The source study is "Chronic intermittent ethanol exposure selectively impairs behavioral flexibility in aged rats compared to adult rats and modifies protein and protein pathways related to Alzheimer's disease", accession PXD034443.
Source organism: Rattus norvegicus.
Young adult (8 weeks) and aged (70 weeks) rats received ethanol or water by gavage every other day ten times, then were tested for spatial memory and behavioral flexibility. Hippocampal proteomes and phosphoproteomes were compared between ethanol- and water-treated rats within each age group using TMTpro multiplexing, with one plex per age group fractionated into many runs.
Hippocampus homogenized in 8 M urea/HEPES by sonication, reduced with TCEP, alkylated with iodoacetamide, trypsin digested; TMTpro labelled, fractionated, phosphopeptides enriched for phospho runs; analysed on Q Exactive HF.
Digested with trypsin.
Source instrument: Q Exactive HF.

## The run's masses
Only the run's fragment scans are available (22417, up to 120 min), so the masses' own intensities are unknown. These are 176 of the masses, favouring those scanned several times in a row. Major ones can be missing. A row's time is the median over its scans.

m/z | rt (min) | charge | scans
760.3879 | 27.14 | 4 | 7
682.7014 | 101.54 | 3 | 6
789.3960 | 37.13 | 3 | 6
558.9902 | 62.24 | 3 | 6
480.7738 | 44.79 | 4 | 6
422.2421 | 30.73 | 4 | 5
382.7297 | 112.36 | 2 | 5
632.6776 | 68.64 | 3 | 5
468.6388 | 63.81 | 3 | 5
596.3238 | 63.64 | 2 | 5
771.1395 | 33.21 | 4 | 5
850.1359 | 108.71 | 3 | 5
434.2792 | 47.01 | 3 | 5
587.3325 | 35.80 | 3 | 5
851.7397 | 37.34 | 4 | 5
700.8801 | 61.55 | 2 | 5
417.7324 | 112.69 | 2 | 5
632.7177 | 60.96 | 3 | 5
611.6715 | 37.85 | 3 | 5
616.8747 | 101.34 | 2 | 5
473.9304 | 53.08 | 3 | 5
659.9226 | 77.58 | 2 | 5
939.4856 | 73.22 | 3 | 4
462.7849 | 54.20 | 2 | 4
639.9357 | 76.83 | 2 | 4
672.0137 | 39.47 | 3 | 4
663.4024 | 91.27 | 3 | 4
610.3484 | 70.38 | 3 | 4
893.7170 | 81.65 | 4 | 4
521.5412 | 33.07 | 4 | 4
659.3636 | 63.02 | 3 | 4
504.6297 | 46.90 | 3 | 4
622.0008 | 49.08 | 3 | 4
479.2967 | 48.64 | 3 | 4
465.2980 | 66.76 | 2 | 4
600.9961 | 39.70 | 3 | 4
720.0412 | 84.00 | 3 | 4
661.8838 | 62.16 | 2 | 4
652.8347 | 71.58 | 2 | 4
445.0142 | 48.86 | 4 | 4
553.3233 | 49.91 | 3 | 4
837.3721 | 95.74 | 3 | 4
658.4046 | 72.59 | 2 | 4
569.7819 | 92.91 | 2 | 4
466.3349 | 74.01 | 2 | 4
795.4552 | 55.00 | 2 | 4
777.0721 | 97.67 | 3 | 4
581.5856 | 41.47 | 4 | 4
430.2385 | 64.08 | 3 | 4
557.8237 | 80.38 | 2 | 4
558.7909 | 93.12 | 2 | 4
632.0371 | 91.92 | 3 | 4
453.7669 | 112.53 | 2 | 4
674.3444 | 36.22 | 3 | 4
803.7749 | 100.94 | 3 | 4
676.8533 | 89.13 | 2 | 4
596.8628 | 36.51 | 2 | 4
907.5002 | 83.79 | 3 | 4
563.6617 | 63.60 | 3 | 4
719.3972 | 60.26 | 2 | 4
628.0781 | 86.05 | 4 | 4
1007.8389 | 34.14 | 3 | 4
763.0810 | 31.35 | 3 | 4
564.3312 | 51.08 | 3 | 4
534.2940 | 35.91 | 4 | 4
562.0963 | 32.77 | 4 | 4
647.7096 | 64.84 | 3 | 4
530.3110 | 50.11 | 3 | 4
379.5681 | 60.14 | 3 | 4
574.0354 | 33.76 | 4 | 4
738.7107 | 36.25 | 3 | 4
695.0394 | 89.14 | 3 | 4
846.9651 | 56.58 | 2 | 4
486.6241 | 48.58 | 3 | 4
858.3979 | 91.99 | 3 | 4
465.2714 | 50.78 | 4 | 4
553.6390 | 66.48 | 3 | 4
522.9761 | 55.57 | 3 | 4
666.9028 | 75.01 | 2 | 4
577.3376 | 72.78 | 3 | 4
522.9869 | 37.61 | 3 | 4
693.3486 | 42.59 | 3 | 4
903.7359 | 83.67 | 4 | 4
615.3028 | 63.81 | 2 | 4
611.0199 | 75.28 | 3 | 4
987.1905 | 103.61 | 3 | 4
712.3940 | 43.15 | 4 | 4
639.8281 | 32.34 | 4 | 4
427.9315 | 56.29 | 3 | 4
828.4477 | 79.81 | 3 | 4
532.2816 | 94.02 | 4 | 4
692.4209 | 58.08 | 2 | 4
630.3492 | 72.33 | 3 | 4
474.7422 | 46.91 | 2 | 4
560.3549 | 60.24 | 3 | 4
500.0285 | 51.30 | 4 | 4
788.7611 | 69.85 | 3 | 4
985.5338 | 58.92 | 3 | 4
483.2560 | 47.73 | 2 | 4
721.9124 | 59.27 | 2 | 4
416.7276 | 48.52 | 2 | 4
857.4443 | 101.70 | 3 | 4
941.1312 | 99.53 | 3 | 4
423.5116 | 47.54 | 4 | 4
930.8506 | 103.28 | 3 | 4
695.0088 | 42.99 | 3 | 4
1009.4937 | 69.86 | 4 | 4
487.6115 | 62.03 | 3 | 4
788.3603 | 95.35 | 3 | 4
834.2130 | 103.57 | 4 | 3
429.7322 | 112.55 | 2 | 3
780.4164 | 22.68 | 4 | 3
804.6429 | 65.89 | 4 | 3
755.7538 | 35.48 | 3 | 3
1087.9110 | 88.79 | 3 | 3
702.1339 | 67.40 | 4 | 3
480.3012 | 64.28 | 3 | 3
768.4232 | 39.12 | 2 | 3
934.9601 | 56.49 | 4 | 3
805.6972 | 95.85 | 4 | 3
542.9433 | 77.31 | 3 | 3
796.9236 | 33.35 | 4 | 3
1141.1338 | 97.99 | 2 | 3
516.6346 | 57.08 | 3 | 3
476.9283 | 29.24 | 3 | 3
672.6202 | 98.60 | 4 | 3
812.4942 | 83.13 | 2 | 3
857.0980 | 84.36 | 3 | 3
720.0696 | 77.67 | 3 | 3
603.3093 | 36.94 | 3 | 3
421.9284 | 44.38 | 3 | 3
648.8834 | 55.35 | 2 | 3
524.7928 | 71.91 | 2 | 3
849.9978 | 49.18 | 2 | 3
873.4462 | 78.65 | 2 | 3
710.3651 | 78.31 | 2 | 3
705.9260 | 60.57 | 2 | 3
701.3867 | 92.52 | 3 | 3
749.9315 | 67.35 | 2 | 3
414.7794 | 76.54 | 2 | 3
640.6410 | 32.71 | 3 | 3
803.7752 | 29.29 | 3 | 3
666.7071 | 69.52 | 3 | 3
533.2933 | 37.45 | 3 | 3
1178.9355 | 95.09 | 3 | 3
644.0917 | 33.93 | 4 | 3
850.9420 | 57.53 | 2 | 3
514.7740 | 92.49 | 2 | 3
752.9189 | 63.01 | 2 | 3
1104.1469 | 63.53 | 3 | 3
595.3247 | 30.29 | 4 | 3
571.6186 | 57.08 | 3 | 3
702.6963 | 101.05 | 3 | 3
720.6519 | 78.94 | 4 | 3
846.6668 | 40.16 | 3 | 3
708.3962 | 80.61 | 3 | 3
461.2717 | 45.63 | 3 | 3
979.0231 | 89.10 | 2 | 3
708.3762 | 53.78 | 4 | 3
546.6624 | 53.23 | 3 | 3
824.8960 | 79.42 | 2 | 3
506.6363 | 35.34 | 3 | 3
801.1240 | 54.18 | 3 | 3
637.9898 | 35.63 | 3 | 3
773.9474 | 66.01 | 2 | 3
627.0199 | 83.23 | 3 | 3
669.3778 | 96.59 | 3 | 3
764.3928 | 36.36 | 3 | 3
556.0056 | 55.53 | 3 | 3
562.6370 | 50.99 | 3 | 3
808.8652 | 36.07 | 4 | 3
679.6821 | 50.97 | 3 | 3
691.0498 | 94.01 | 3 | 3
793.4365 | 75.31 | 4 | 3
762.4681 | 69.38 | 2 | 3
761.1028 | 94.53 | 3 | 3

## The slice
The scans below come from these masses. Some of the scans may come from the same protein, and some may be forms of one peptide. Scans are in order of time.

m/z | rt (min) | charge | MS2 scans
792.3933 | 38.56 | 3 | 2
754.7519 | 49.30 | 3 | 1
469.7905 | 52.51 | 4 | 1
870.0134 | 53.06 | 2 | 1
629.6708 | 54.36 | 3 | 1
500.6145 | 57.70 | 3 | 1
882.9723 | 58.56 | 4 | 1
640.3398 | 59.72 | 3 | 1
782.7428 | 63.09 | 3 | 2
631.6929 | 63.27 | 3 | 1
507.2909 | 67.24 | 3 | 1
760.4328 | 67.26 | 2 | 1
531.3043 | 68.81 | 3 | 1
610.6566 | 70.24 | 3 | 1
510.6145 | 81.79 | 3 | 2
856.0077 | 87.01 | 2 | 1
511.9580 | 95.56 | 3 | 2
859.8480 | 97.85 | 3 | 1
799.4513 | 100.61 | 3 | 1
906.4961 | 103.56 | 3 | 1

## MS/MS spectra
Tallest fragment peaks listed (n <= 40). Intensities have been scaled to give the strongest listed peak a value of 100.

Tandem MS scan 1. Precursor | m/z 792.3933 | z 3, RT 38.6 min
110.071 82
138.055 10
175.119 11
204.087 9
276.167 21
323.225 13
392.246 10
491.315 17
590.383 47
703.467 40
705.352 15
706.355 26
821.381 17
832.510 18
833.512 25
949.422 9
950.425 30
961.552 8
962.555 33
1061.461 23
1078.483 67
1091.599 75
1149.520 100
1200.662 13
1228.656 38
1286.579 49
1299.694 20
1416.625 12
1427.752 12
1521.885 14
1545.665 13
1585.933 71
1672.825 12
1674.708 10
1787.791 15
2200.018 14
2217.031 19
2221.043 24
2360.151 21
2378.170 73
Suggested sequence: (+304.21)-SVVLEEEHAQEDTAQETR (high, 99%)
Protein: Ankyrin repeat and sterile alpha motif domain-containing protein 1B (Anks1b, P0C6S7)
Fragment assignments:
175.12 → y1
276.17 → y2
705.35 → y6
949.42 → y8
392.25 → b1
491.32 → b2
590.38 → b3
703.47 → b4
832.51 → b5
961.55 → b6
110.07 → immonium H

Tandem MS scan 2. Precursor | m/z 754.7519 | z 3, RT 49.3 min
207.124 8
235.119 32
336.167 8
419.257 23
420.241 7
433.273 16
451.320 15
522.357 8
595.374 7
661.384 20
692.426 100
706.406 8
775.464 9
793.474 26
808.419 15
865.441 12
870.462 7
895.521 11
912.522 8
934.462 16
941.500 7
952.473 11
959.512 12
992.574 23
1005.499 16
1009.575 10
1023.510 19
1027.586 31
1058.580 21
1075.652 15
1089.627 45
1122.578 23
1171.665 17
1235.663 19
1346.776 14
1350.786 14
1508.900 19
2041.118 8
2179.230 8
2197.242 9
Suggested sequence: (+304.21)-DIQM(+15.99)GSAVLPHTPGSK(+304.21) (high, 99%)
Protein: Receptor-type tyrosine-protein phosphatase zeta (Ptprz1, Q62656)
Fragment assignments:
451.32 → y1
595.37 → y3
692.43 → y4
793.47 → y5
1027.59 → y7
420.24 → b1
661.38 → b3
808.42 → b4
865.44 → b5
952.47 → b6
1023.51 → b7
1122.58 → b8
1235.66 → b9
775.46 → y5-H2O
912.52 → y6-H2O
1009.58 → y7-H2O
934.46 → b6-H2O
959.51 → b7-CH4SO
1005.50 → b7-H2O
1058.58 → b8-CH4SO
1171.67 → b9-CH4SO
207.12 → internal PH-CO
235.12 → internal PH
336.17 → internal PHT

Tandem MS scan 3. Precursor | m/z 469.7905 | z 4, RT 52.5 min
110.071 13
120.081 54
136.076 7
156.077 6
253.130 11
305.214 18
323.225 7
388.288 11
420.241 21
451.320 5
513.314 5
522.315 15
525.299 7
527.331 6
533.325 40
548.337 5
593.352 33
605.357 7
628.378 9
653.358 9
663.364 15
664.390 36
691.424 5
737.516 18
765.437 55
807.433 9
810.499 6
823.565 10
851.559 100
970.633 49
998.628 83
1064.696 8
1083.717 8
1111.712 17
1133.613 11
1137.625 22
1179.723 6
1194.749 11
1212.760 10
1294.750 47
Suggested sequence: (+304.21)-K(+304.21)NFLTAAIRPH (high, 99%)
Protein: Sterol-4-alpha-carboxylate 3-dehydrogenase, decarboxylating (Nsdhl, Q5PPL3)
Fragment assignments:
156.08 → y1
253.13 → y2
522.32 → y4
593.35 → y5
664.39 → y6
765.44 → y7
737.52 → b1
851.56 → b2
998.63 → b3
1111.71 → b4
1212.76 → b5
1194.75 → b5-H2O
823.57 → a2
970.63 → a3
1083.72 → a4
110.07 → immonium H
120.08 → immonium F
305.21 → intact tag

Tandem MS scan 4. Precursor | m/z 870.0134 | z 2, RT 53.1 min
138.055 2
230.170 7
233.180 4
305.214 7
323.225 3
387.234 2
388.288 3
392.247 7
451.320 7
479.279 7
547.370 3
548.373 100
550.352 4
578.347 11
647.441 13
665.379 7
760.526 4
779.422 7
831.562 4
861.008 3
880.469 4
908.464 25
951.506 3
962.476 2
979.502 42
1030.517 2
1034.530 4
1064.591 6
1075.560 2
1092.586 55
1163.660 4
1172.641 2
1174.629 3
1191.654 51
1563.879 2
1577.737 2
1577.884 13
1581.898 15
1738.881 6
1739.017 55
Suggested sequence: (+304.21)-SSVSNEALVPK(+304.21) (high, 99%)
Protein: Required for meiotic nuclear division 1 homolog (Rmnd1, E9PU34)
Fragment assignments:
451.32 → y1
548.37 → y2
647.44 → y3
760.53 → y4
831.56 → y5
392.25 → b1
479.28 → b2
578.35 → b3
665.38 → b4
779.42 → b5
908.46 → b6
979.50 → b7
1092.59 → b8
1191.65 → b9
962.48 → b7-NH3
1075.56 → b8-NH3
1174.63 → b9-NH3
550.35 → a3
880.47 → a6
951.51 → a7
1064.59 → a8
1163.66 → a9
861.01 → p-H2O^2
1739.02 → p
305.21 → intact tag

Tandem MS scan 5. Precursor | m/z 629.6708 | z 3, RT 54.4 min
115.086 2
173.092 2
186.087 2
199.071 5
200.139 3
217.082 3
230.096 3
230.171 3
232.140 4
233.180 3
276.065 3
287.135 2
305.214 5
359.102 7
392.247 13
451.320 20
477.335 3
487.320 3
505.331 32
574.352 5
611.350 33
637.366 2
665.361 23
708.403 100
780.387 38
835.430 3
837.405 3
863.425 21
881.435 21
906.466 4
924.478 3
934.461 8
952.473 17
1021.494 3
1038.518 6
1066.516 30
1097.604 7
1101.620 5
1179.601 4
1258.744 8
Suggested sequence: (+304.21)-SIC(+57.02)DTANIPC(+57.02)K(+304.21) (high, 99%)
Protein: Ribonuclease 4 (Rnase4, O55004)
Fragment assignments:
451.32 → y1
611.35 → y2
708.40 → y3
392.25 → b1
505.33 → b2
665.36 → b3
780.39 → b4
881.44 → b5
952.47 → b6
1066.52 → b7
1179.60 → b8
487.32 → b2-H2O
863.43 → b5-H2O
934.46 → b6-H2O
477.34 → a2
637.37 → a3
924.48 → a6
1038.52 → a7
173.09 → internal TA
186.09 → internal AN
199.07 → internal DT-H2O
217.08 → internal DT
276.07 → internal C(+57.02)D
287.14 → internal TAN
305.21 → intact tag

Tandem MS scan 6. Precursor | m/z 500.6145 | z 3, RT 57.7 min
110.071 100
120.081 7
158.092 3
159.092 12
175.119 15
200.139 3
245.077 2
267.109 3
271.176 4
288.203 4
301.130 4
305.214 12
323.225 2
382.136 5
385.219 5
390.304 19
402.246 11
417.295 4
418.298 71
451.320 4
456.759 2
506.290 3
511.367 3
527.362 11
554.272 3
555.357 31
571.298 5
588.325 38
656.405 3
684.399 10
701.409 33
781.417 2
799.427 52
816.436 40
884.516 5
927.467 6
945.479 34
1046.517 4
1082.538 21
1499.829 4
Suggested sequence: (+304.21)-IHEDIWNIR (high, 99%)
Protein: Ribonuclease 4 (Rnase4, O55004)
Fragment assignments:
175.12 → y1
288.20 → y2
402.25 → y3
588.33 → y4
701.41 → y5
816.44 → y6
945.48 → y7
1082.54 → y8
418.30 → b1
555.36 → b2
684.40 → b3
799.43 → b4
456.76 → b5^2
158.09 → y1-NH3
271.18 → y2-NH3
385.22 → y3-NH3
571.30 → y4-NH3
927.47 → y7-H2O
781.42 → b4-H2O
390.30 → a1
527.36 → a2
656.41 → a3
1499.83 → p
245.08 → internal ED
267.11 → internal HE
301.13 → internal WN
382.14 → internal HED
110.07 → immonium H
159.09 → immonium W
305.21 → intact tag

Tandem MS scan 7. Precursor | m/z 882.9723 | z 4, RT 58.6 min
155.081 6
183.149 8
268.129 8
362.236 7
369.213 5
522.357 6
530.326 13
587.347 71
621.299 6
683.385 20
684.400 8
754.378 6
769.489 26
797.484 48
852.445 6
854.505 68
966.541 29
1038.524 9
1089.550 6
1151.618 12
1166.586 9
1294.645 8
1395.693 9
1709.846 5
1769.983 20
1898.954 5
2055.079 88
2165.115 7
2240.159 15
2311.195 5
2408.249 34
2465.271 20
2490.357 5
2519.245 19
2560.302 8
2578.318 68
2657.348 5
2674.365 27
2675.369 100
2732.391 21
Suggested sequence: (+304.21)-GPAGPIGPP(+15.99)GPAGQP(+15.99)GDK(+304.21)GEGGAP(+15.99)GLP(+15.99)GIAGPR (medium, 65%); alternatively something else (very low, 35%)
Protein: Collagen alpha-1(III) chain (Col3a1, P13941), if the peptide is right
Fragment assignments:
683.39 → y7
966.54 → y10
1151.62 → y13
1769.98 → y16
2055.08 → y19
2240.16 → y21
2311.20 → y22
2408.25 → y23
2465.27 → y24
2578.32 → y25
2675.37 → y26
2732.39 → y27
362.24 → b1
530.33 → b3
587.35 → b4
684.40 → b5
797.48 → b6
854.51 → b7
2165.12 → y20-H2O
2560.30 → y25-H2O
2657.35 → y26-H2O
769.49 → a6
155.08 → internal GP
268.13 → internal GPP(+15.99)

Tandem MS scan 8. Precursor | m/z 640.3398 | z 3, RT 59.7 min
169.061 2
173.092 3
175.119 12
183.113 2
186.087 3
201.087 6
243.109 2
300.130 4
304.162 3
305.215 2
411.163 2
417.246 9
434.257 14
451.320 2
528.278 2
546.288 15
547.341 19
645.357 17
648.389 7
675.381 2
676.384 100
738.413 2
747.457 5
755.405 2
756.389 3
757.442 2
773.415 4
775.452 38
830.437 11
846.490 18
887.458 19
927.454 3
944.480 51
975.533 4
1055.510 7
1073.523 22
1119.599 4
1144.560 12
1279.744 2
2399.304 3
Suggested sequence: (+304.21)-ELEVAEGGGQVELER (high, 99%)
Protein: Hsp90 co-chaperone Cdc37 (Cdc37, Q63692)
Fragment assignments:
175.12 → y1
304.16 → y2
417.25 → y3
546.29 → y4
645.36 → y5
773.42 → y6
830.44 → y7
887.46 → y8
944.48 → y9
1073.52 → y10
1144.56 → y11
434.26 → b1
547.34 → b2
676.38 → b3
775.45 → b4
846.49 → b5
975.53 → b6
528.28 → y4-H2O
755.41 → y6-H2O
756.39 → y6-NH3
927.45 → y9-NH3
1055.51 → y10-H2O
757.44 → b4-H2O
648.39 → a3
747.46 → a4
173.09 → internal AE-CO
186.09 → internal GQ
201.09 → internal AE
243.11 → internal GGQ
300.13 → internal GGGQ
305.22 → intact tag

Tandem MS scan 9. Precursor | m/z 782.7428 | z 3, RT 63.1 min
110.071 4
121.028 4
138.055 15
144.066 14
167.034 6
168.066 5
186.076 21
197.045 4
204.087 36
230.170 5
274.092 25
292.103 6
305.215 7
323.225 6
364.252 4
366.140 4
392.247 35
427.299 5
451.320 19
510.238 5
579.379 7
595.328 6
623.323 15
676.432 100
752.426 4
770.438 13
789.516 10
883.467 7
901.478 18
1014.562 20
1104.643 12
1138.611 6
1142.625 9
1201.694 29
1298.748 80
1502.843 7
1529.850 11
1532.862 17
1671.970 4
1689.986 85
Suggested sequence: (+304.21)-SPPPSMLPQK(+304.21) + O-linked sugar of composition HexNAc1Hex1NeuAc1 (+656.228 Da) (site open) (fairly high, 90%)
Protein: Receptor-type tyrosine-protein phosphatase zeta (Ptprz1, Q62656)
Fragment assignments:
451.32 → y1
579.38 → y2
676.43 → y3
789.52 → y4
1104.64 → y7
1201.69 → y8
1298.75 → y9
392.25 → b1
770.44 → b5
901.48 → b6
1014.56 → b7
752.43 → b5-H2O
883.47 → b6-H2O
364.25 → a1
138.06 → ox HexNAc fragment
144.07 → ox HexNAc fragment
168.07 → ox HexNAc-2H2O
186.08 → ox HexNAc-H2O
204.09 → ox HexNAc
274.09 → ox NeuAc-H2O
292.10 → ox NeuAc
366.14 → ox HexHexNAc
1689.99 → Y0
510.24 → internal PPPSM
623.32 → internal PPPSML
305.22 → intact tag

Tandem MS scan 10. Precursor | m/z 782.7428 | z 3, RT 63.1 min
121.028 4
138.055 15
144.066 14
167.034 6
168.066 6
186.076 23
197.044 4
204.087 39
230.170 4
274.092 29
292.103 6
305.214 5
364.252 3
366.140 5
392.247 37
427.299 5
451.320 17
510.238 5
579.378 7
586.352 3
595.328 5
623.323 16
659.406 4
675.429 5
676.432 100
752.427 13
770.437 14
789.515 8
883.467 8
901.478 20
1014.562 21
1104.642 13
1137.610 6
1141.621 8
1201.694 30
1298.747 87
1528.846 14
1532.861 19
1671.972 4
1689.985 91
Suggested sequence: (+304.21)-SPPPSMLPQK(+304.21) and O-linked sugar of composition HexNAc1Hex1NeuAc1 (+656.228 Da), position not fixed by the fragments (fairly high, 90%)
Protein: Receptor-type tyrosine-protein phosphatase zeta (Ptprz1, Q62656)
Fragment assignments:
451.32 → y1
579.38 → y2
676.43 → y3
789.52 → y4
1104.64 → y7
1201.69 → y8
1298.75 → y9
392.25 → b1
586.35 → b3
770.44 → b5
901.48 → b6
1014.56 → b7
659.41 → y3-NH3
752.43 → b5-H2O
883.47 → b6-H2O
364.25 → a1
138.06 → ox HexNAc fragment
144.07 → ox HexNAc fragment
168.07 → ox HexNAc-2H2O
186.08 → ox HexNAc-H2O
204.09 → ox HexNAc
274.09 → ox NeuAc-H2O
292.10 → ox NeuAc
366.14 → ox HexHexNAc
1689.99 → Y0
510.24 → internal PPPSM
623.32 → internal PPPSML
305.21 → intact tag

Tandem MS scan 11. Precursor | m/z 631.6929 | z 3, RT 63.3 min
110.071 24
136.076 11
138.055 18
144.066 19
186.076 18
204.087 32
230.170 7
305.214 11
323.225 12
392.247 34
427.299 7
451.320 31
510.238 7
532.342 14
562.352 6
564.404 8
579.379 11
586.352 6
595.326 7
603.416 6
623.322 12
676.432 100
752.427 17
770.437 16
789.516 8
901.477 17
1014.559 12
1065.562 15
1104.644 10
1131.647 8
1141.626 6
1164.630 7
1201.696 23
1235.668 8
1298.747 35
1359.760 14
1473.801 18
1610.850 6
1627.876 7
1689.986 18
Suggested sequence: (+304.21)-SPPPSMLPQK(+304.21) with O-linked sugar of composition HexNAc1 (+203.079 Da) (unlocalised) (fairly high, 90%)
Protein: Receptor-type tyrosine-protein phosphatase zeta (Ptprz1, Q62656)
Fragment assignments:
451.32 → y1
579.38 → y2
676.43 → y3
789.52 → y4
1104.64 → y7
1201.70 → y8
1298.75 → y9
392.25 → b1
586.35 → b3
770.44 → b5
901.48 → b6
1014.56 → b7
562.35 → y2-NH3
752.43 → b5-H2O
138.06 → ox HexNAc fragment
144.07 → ox HexNAc fragment
186.08 → ox HexNAc-H2O
204.09 → ox HexNAc
1689.99 → Y0
510.24 → internal PPPSM
623.32 → internal PPPSML
305.21 → intact tag

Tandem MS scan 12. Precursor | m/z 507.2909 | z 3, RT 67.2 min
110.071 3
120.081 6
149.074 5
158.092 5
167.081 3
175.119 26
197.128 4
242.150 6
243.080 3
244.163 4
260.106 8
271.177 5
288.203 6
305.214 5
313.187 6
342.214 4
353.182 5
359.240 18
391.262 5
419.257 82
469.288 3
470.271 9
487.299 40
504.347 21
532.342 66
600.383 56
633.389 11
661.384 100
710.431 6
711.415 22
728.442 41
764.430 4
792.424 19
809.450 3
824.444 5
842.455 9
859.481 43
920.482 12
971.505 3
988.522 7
Suggested sequence: (+304.21)-NIEMQLQAIR (high, 99%)
Protein: Cilia- and flagella-associated protein 36 (Cfap36, Q4V8E4)
Fragment assignments:
175.12 → y1
288.20 → y2
359.24 → y3
487.30 → y4
600.38 → y5
728.44 → y6
859.48 → y7
988.52 → y8
419.26 → b1
532.34 → b2
661.38 → b3
792.42 → b4
920.48 → b5
158.09 → y1-NH3
271.18 → y2-NH3
342.21 → y3-NH3
469.29 → y4-H2O
470.27 → y4-NH3
711.42 → y6-NH3
842.46 → y7-NH3
971.51 → y8-NH3
391.26 → a1
504.35 → a2
633.39 → a3
764.43 → a4
242.15 → internal QL
260.11 → internal MQ
313.19 → internal LQA
305.21 → intact tag

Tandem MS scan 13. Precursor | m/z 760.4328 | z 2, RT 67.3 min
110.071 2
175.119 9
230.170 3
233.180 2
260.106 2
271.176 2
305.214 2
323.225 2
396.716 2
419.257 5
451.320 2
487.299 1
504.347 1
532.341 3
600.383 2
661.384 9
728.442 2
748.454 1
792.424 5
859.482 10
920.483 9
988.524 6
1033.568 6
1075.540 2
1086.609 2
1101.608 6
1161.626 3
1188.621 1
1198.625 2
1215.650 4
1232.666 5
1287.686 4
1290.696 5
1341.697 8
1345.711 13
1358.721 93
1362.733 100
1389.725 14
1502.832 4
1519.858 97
The same neutral mass as scan 12, at another charge and at about the same time. Shared peaks include that scan's b4, b5, y1, y4, y5, y6, y7 and y8.
Suggested sequence: (+304.21)-NIEMQLQAIR (high, 99%)
Protein: Cilia- and flagella-associated protein 36 (Cfap36, Q4V8E4)
Fragment assignments:
175.12 → y1
487.30 → y4
600.38 → y5
728.44 → y6
859.48 → y7
988.52 → y8
1101.61 → y9
419.26 → b1
532.34 → b2
661.38 → b3
792.42 → b4
920.48 → b5
1033.57 → b6
1161.63 → b7
1232.67 → b8
271.18 → y2-NH3
504.35 → a2
1519.86 → p
305.21 → intact tag

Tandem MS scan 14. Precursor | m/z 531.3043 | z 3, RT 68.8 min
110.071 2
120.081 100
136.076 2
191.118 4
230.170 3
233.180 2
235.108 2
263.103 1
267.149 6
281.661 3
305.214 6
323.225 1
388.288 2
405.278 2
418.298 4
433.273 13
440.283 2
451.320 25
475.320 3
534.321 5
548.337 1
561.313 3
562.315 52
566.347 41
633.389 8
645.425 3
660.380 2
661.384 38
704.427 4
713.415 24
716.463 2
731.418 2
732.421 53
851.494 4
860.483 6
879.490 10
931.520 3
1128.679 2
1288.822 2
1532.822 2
Suggested sequence: (+304.21)-QEVAFFDK(+304.21) (high, 99%)
Protein: ATP-binding cassette sub-family B member 10, mitochondrial (Abcb10, Q5FVL8)
Fragment assignments:
451.32 → y1
566.35 → y2
713.42 → y3
860.48 → y4
931.52 → y5
433.27 → b1
562.32 → b2
661.38 → b3
732.42 → b4
879.49 → b5
548.34 → y2-H2O
405.28 → a1
534.32 → a2
633.39 → a3
704.43 → a4
851.49 → a5
235.11 → internal FD-CO
263.10 → internal FD
120.08 → immonium F
305.21 → intact tag

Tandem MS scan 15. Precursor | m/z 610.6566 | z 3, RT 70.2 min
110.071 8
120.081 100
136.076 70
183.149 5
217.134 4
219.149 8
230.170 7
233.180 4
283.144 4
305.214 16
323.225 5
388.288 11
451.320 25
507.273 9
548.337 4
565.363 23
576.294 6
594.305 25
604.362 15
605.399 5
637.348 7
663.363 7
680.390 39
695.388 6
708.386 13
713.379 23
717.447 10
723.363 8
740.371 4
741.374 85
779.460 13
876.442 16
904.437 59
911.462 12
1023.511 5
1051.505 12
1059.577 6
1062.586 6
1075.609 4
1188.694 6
Suggested sequence: (+304.21)-SDSFYFVDNK(+304.21) (high, 99%)
Protein: Similar to Unc-119 protein homolog (Retinal protein 4) (RRG4) (Predicted), isoform CRA_a (Unc119b, A6J1W7)
Fragment assignments:
451.32 → y1
565.36 → y2
680.39 → y3
779.46 → y4
507.27 → b2
594.31 → b3
741.37 → b4
904.44 → b5
1051.51 → b6
548.34 → y2-NH3
663.36 → y3-NH3
576.29 → b3-H2O
723.36 → b4-H2O
713.38 → a4
876.44 → a5
1023.51 → a6
120.08 → immonium F
136.08 → immonium Y
305.21 → intact tag

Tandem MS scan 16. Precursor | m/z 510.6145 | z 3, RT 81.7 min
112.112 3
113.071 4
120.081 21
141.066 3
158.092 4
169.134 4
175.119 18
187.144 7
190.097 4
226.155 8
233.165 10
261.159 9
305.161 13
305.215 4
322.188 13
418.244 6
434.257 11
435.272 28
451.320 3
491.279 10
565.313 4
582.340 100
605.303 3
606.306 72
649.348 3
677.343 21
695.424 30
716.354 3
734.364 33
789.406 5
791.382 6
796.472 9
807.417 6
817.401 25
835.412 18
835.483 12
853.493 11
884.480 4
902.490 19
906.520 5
Suggested sequence: (+304.21)-EGDAGTIFLFR (high, 99%)
Protein: Required for meiotic nuclear division 1 homolog (Rmnd1, E9PU34)
Fragment assignments:
175.12 → y1
322.19 → y2
435.27 → y3
582.34 → y4
695.42 → y5
796.47 → y6
853.49 → y7
434.26 → b1
491.28 → b2
606.31 → b3
677.34 → b4
734.36 → b5
835.41 → b6
158.09 → y1-NH3
305.16 → y2-NH3
418.24 → y3-NH3
565.31 → y4-NH3
835.48 → y7-H2O
906.52 → y8-H2O
716.35 → b5-H2O
817.40 → b6-H2O
649.35 → a4
807.42 → a6
233.17 → internal IF-CO
261.16 → internal IF
120.08 → immonium F
305.22 → intact tag

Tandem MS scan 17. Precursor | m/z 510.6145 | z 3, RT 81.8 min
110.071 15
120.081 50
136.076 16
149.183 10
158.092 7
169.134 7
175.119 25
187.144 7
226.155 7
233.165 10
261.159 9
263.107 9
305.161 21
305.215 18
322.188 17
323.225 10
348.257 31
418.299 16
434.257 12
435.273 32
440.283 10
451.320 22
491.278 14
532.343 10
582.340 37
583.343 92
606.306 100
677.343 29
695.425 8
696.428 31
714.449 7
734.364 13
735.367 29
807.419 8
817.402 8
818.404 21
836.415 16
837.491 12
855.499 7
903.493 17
The same precursor as scan 16 and at about the same time. Shared peaks include scan 16's b3, b4, b5, y1, y2, y3, y4 and y5.
Suggested sequence: (+304.21)-EGDAGTIFLFR (high, 99%)
Protein: Required for meiotic nuclear division 1 homolog (Rmnd1, E9PU34)
Fragment assignments:
175.12 → y1
322.19 → y2
435.27 → y3
582.34 → y4
695.43 → y5
434.26 → b1
491.28 → b2
606.31 → b3
677.34 → b4
734.36 → b5
158.09 → y1-NH3
305.16 → y2-NH3
817.40 → b6-H2O
233.17 → internal IF-CO
261.16 → internal IF
120.08 → immonium F
305.22 → intact tag

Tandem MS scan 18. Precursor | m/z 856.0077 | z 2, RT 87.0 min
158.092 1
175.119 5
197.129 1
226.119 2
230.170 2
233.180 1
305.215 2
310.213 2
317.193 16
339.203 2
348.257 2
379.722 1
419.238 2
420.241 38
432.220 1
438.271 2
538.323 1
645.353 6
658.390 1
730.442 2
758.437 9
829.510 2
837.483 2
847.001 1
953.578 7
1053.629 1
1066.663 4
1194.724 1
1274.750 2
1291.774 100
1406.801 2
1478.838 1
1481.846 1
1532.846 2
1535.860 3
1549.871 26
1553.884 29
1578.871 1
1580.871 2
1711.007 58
Suggested sequence: (+304.21)-DPQLVPVLIDAAR (high, 99%)
Protein: Sterol-4-alpha-carboxylate 3-dehydrogenase, decarboxylating (Nsdhl, Q5PPL3)
Fragment assignments:
175.12 → y1
317.19 → y3
432.22 → y4
658.39 → y6
953.58 → y9
1066.66 → y10
1194.72 → y11
1291.77 → y12
420.24 → b1
645.35 → b3
758.44 → b4
1053.63 → b7
158.09 → y1-NH3
837.48 → y8-NH3
1274.75 → y12-NH3
730.44 → a4
847.00 → p-H2O^2
1711.01 → p
197.13 → internal VP
226.12 → internal PQ
310.21 → internal LVP
339.20 → internal PQL
438.27 → internal PQLV
538.32 → internal PVLID
305.22 → intact tag

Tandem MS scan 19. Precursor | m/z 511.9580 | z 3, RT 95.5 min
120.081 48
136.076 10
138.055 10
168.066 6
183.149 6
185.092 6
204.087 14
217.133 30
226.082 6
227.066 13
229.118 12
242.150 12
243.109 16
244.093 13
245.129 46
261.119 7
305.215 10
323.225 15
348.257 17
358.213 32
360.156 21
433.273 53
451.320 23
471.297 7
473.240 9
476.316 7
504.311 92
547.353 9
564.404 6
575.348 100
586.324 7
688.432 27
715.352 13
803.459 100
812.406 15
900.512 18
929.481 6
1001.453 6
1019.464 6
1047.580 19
Suggested sequence: (+304.21)-QAALDPFILQN (high, 99%)
Protein: Receptor-type tyrosine-protein phosphatase zeta (Ptprz1, Q62656)
Fragment assignments:
261.12 → y2
433.27 → b1
504.31 → b2
575.35 → b3
688.43 → b4
803.46 → b5
900.51 → b6
1047.58 → b7
243.11 → y2-H2O
244.09 → y2-NH3
476.32 → a2
547.35 → a3
217.13 → internal PF-CO
229.12 → internal LD
242.15 → internal LQ
245.13 → internal PF
358.21 → internal PFI
360.16 → internal DPF
471.30 → internal PFIL
473.24 → internal LDPF
120.08 → immonium F
305.22 → intact tag

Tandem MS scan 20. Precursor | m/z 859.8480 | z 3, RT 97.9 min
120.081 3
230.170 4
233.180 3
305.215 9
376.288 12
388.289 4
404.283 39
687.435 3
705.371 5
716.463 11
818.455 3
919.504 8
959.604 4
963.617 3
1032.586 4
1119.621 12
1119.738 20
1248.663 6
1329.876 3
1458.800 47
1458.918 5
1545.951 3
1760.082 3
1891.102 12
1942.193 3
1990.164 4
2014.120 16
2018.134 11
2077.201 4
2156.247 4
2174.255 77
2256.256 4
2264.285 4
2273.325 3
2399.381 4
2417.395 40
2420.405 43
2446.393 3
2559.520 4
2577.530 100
Suggested sequence: (+304.21)-VPSVK(+304.21)PLESLTLSLLC(+57.02)GR (high, 99%)
Protein: Intercellular adhesion molecule 2 (Icam2, F7F7V6)
Fragment assignments:
705.37 → y6
818.46 → y7
919.50 → y8
1032.59 → y9
1119.62 → y10
1248.66 → y11
1458.80 → y13
1891.10 → y14
1990.16 → y15
2077.20 → y16
2174.26 → y17
404.28 → b1
687.44 → b4
1119.74 → b5
1329.88 → b7
1458.92 → b8
1545.95 → b9
1760.08 → b11
2156.25 → y17-H2O
1942.19 → b13-H2O
376.29 → a1
2577.53 → p
716.46 → internal PSVK(+304.21)
305.22 → intact tag

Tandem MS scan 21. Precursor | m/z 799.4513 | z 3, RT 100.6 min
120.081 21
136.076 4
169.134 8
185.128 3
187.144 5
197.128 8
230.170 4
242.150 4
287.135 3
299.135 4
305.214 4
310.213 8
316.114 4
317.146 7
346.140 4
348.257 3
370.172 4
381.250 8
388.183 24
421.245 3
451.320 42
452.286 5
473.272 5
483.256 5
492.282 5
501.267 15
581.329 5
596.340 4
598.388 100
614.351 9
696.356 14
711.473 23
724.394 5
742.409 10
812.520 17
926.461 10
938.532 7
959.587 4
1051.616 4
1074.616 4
Suggested sequence: TSQAILQPVLAAEDFTIFK(+304.21) (high, 99%)
Protein: Cilia- and flagella-associated protein 36 (Cfap36, Q4V8E4)
Fragment assignments:
451.32 → y1
598.39 → y2
711.47 → y3
812.52 → y4
959.59 → y5
1074.62 → y6
317.15 → b3
388.18 → b4
501.27 → b5
614.35 → b6
742.41 → b7
938.53 → b9
1051.62 → b10
299.14 → b3-H2O
370.17 → b4-H2O
483.26 → b5-H2O
596.34 → b6-H2O
724.39 → b7-H2O
473.27 → a5
169.13 → internal PV-CO
185.13 → internal AI
197.13 → internal PV
242.15 → internal LQ
287.14 → internal SQA
310.21 → internal PVL
316.11 → internal AED
381.25 → internal PVLA
452.29 → internal ILQP
581.33 → internal PVLAAE
120.08 → immonium F
305.21 → intact tag

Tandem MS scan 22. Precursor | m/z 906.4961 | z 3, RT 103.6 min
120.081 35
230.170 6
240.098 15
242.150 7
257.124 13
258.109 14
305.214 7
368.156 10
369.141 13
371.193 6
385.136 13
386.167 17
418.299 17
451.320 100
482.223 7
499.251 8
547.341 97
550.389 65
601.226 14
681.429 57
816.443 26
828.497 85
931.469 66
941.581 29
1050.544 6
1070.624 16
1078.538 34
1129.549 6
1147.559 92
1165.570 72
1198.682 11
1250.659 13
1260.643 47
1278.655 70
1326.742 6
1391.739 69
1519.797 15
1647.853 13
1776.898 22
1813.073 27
Suggested sequence: (+304.21)-LEPGDDFSLIQQEIFMVK(+304.21) (high, 99%)
Protein: Mitogen-activated protein kinase kinase kinase kinase (Map4k5, A0A8I6AJ75)
Fragment assignments:
451.32 → y1
550.39 → y2
681.43 → y3
828.50 → y4
941.58 → y5
1070.62 → y6
1198.68 → y7
1326.74 → y8
418.30 → b1
547.34 → b2
816.44 → b5
931.47 → b6
1078.54 → b7
1165.57 → b8
1278.66 → b9
1391.74 → b10
1519.80 → b11
1647.85 → b12
1776.90 → b13
1147.56 → b8-H2O
1260.64 → b9-H2O
1050.54 → a7
1250.66 → a9
240.10 → internal QE-H2O
242.15 → internal IQ
257.12 → internal QQ
258.11 → internal QE
368.16 → internal QQE-H2O
371.19 → internal QEI
385.14 → internal PGDD
386.17 → internal QQE
499.25 → internal IQQE
120.08 → immonium F
305.21 → intact tag

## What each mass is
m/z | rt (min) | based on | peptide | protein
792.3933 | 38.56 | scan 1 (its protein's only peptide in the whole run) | (+304.21)-SVVLEEEHAQEDTAQETR | Anks1b (rests on one peptide)
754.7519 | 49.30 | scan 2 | (+304.21)-DIQM(+15.99)GSAVLPHTPGSK(+304.21) | Ptprz1
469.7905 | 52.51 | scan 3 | (+304.21)-K(+304.21)NFLTAAIRPH | Nsdhl
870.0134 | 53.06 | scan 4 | (+304.21)-SSVSNEALVPK(+304.21) | Rmnd1
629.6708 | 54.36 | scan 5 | (+304.21)-SIC(+57.02)DTANIPC(+57.02)K(+304.21) | Rnase4
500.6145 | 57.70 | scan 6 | (+304.21)-IHEDIWNIR | Rnase4
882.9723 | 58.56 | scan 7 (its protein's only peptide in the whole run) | (+304.21)-GPAGPIGPP(+15.99)GPAGQP(+15.99)GDK(+304.21)GEGGAP(+15.99)GLP(+15.99)GIAGPR (uncertain) | Col3a1, if the peptide is right (rests on one peptide)
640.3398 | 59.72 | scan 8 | (+304.21)-ELEVAEGGGQVELER | Cdc37
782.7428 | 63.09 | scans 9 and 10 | (+304.21)-SPPPSMLPQK(+304.21) plus O-linked sugar of composition HexNAc1Hex1NeuAc1 (+656.228 Da), site not determined | Ptprz1
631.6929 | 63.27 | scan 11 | (+304.21)-SPPPSMLPQK(+304.21) with O-linked sugar of composition HexNAc1 (+203.079 Da) (unlocalised) | Ptprz1
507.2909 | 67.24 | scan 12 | (+304.21)-NIEMQLQAIR | Cfap36
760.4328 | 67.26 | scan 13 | (+304.21)-NIEMQLQAIR | Cfap36
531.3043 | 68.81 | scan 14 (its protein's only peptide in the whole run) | (+304.21)-QEVAFFDK(+304.21) | Abcb10 (rests on one peptide)
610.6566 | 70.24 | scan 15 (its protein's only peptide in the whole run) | (+304.21)-SDSFYFVDNK(+304.21) | Unc119b (rests on one peptide)
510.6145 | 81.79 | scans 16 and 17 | (+304.21)-EGDAGTIFLFR | Rmnd1
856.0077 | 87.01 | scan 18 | (+304.21)-DPQLVPVLIDAAR | Nsdhl
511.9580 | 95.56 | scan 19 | (+304.21)-QAALDPFILQN | Ptprz1
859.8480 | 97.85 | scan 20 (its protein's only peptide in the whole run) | (+304.21)-VPSVK(+304.21)PLESLTLSLLC(+57.02)GR | Icam2 (rests on one peptide)
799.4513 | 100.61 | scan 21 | TSQAILQPVLAAEDFTIFK(+304.21) | Cfap36
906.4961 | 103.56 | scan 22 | (+304.21)-LEPGDDFSLIQQEIFMVK(+304.21) | Map4k5

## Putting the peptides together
- Scans 2, 9, 10, 11 and 19: 3 peptides of Receptor-type tyrosine-protein phosphatase zeta (Ptprz1, Q62656). These scans cover residues 209-219, 1506-1515 and 1524-1539 of its 2316 residues.
- Scans 3 and 18: 2 peptides of Sterol-4-alpha-carboxylate 3-dehydrogenase, decarboxylating (Nsdhl, Q5PPL3). These scans cover residues 180-190 and 197-209 of its 362 residues.
- Scans 4, 16 and 17: 2 peptides of Required for meiotic nuclear division 1 homolog (Rmnd1, E9PU34). These scans cover residues 129-139 and 221-231 of its 450 residues.
- Scans 5 and 6: 2 peptides of Ribonuclease 4 (Rnase4, O55004). These scans cover residues 74-93 of its 147 residues.
- Scans 12, 13 and 21: 2 peptides of Cilia- and flagella-associated protein 36 (Cfap36, Q4V8E4). These scans cover residues 92-110 and 117-126 of its 343 residues.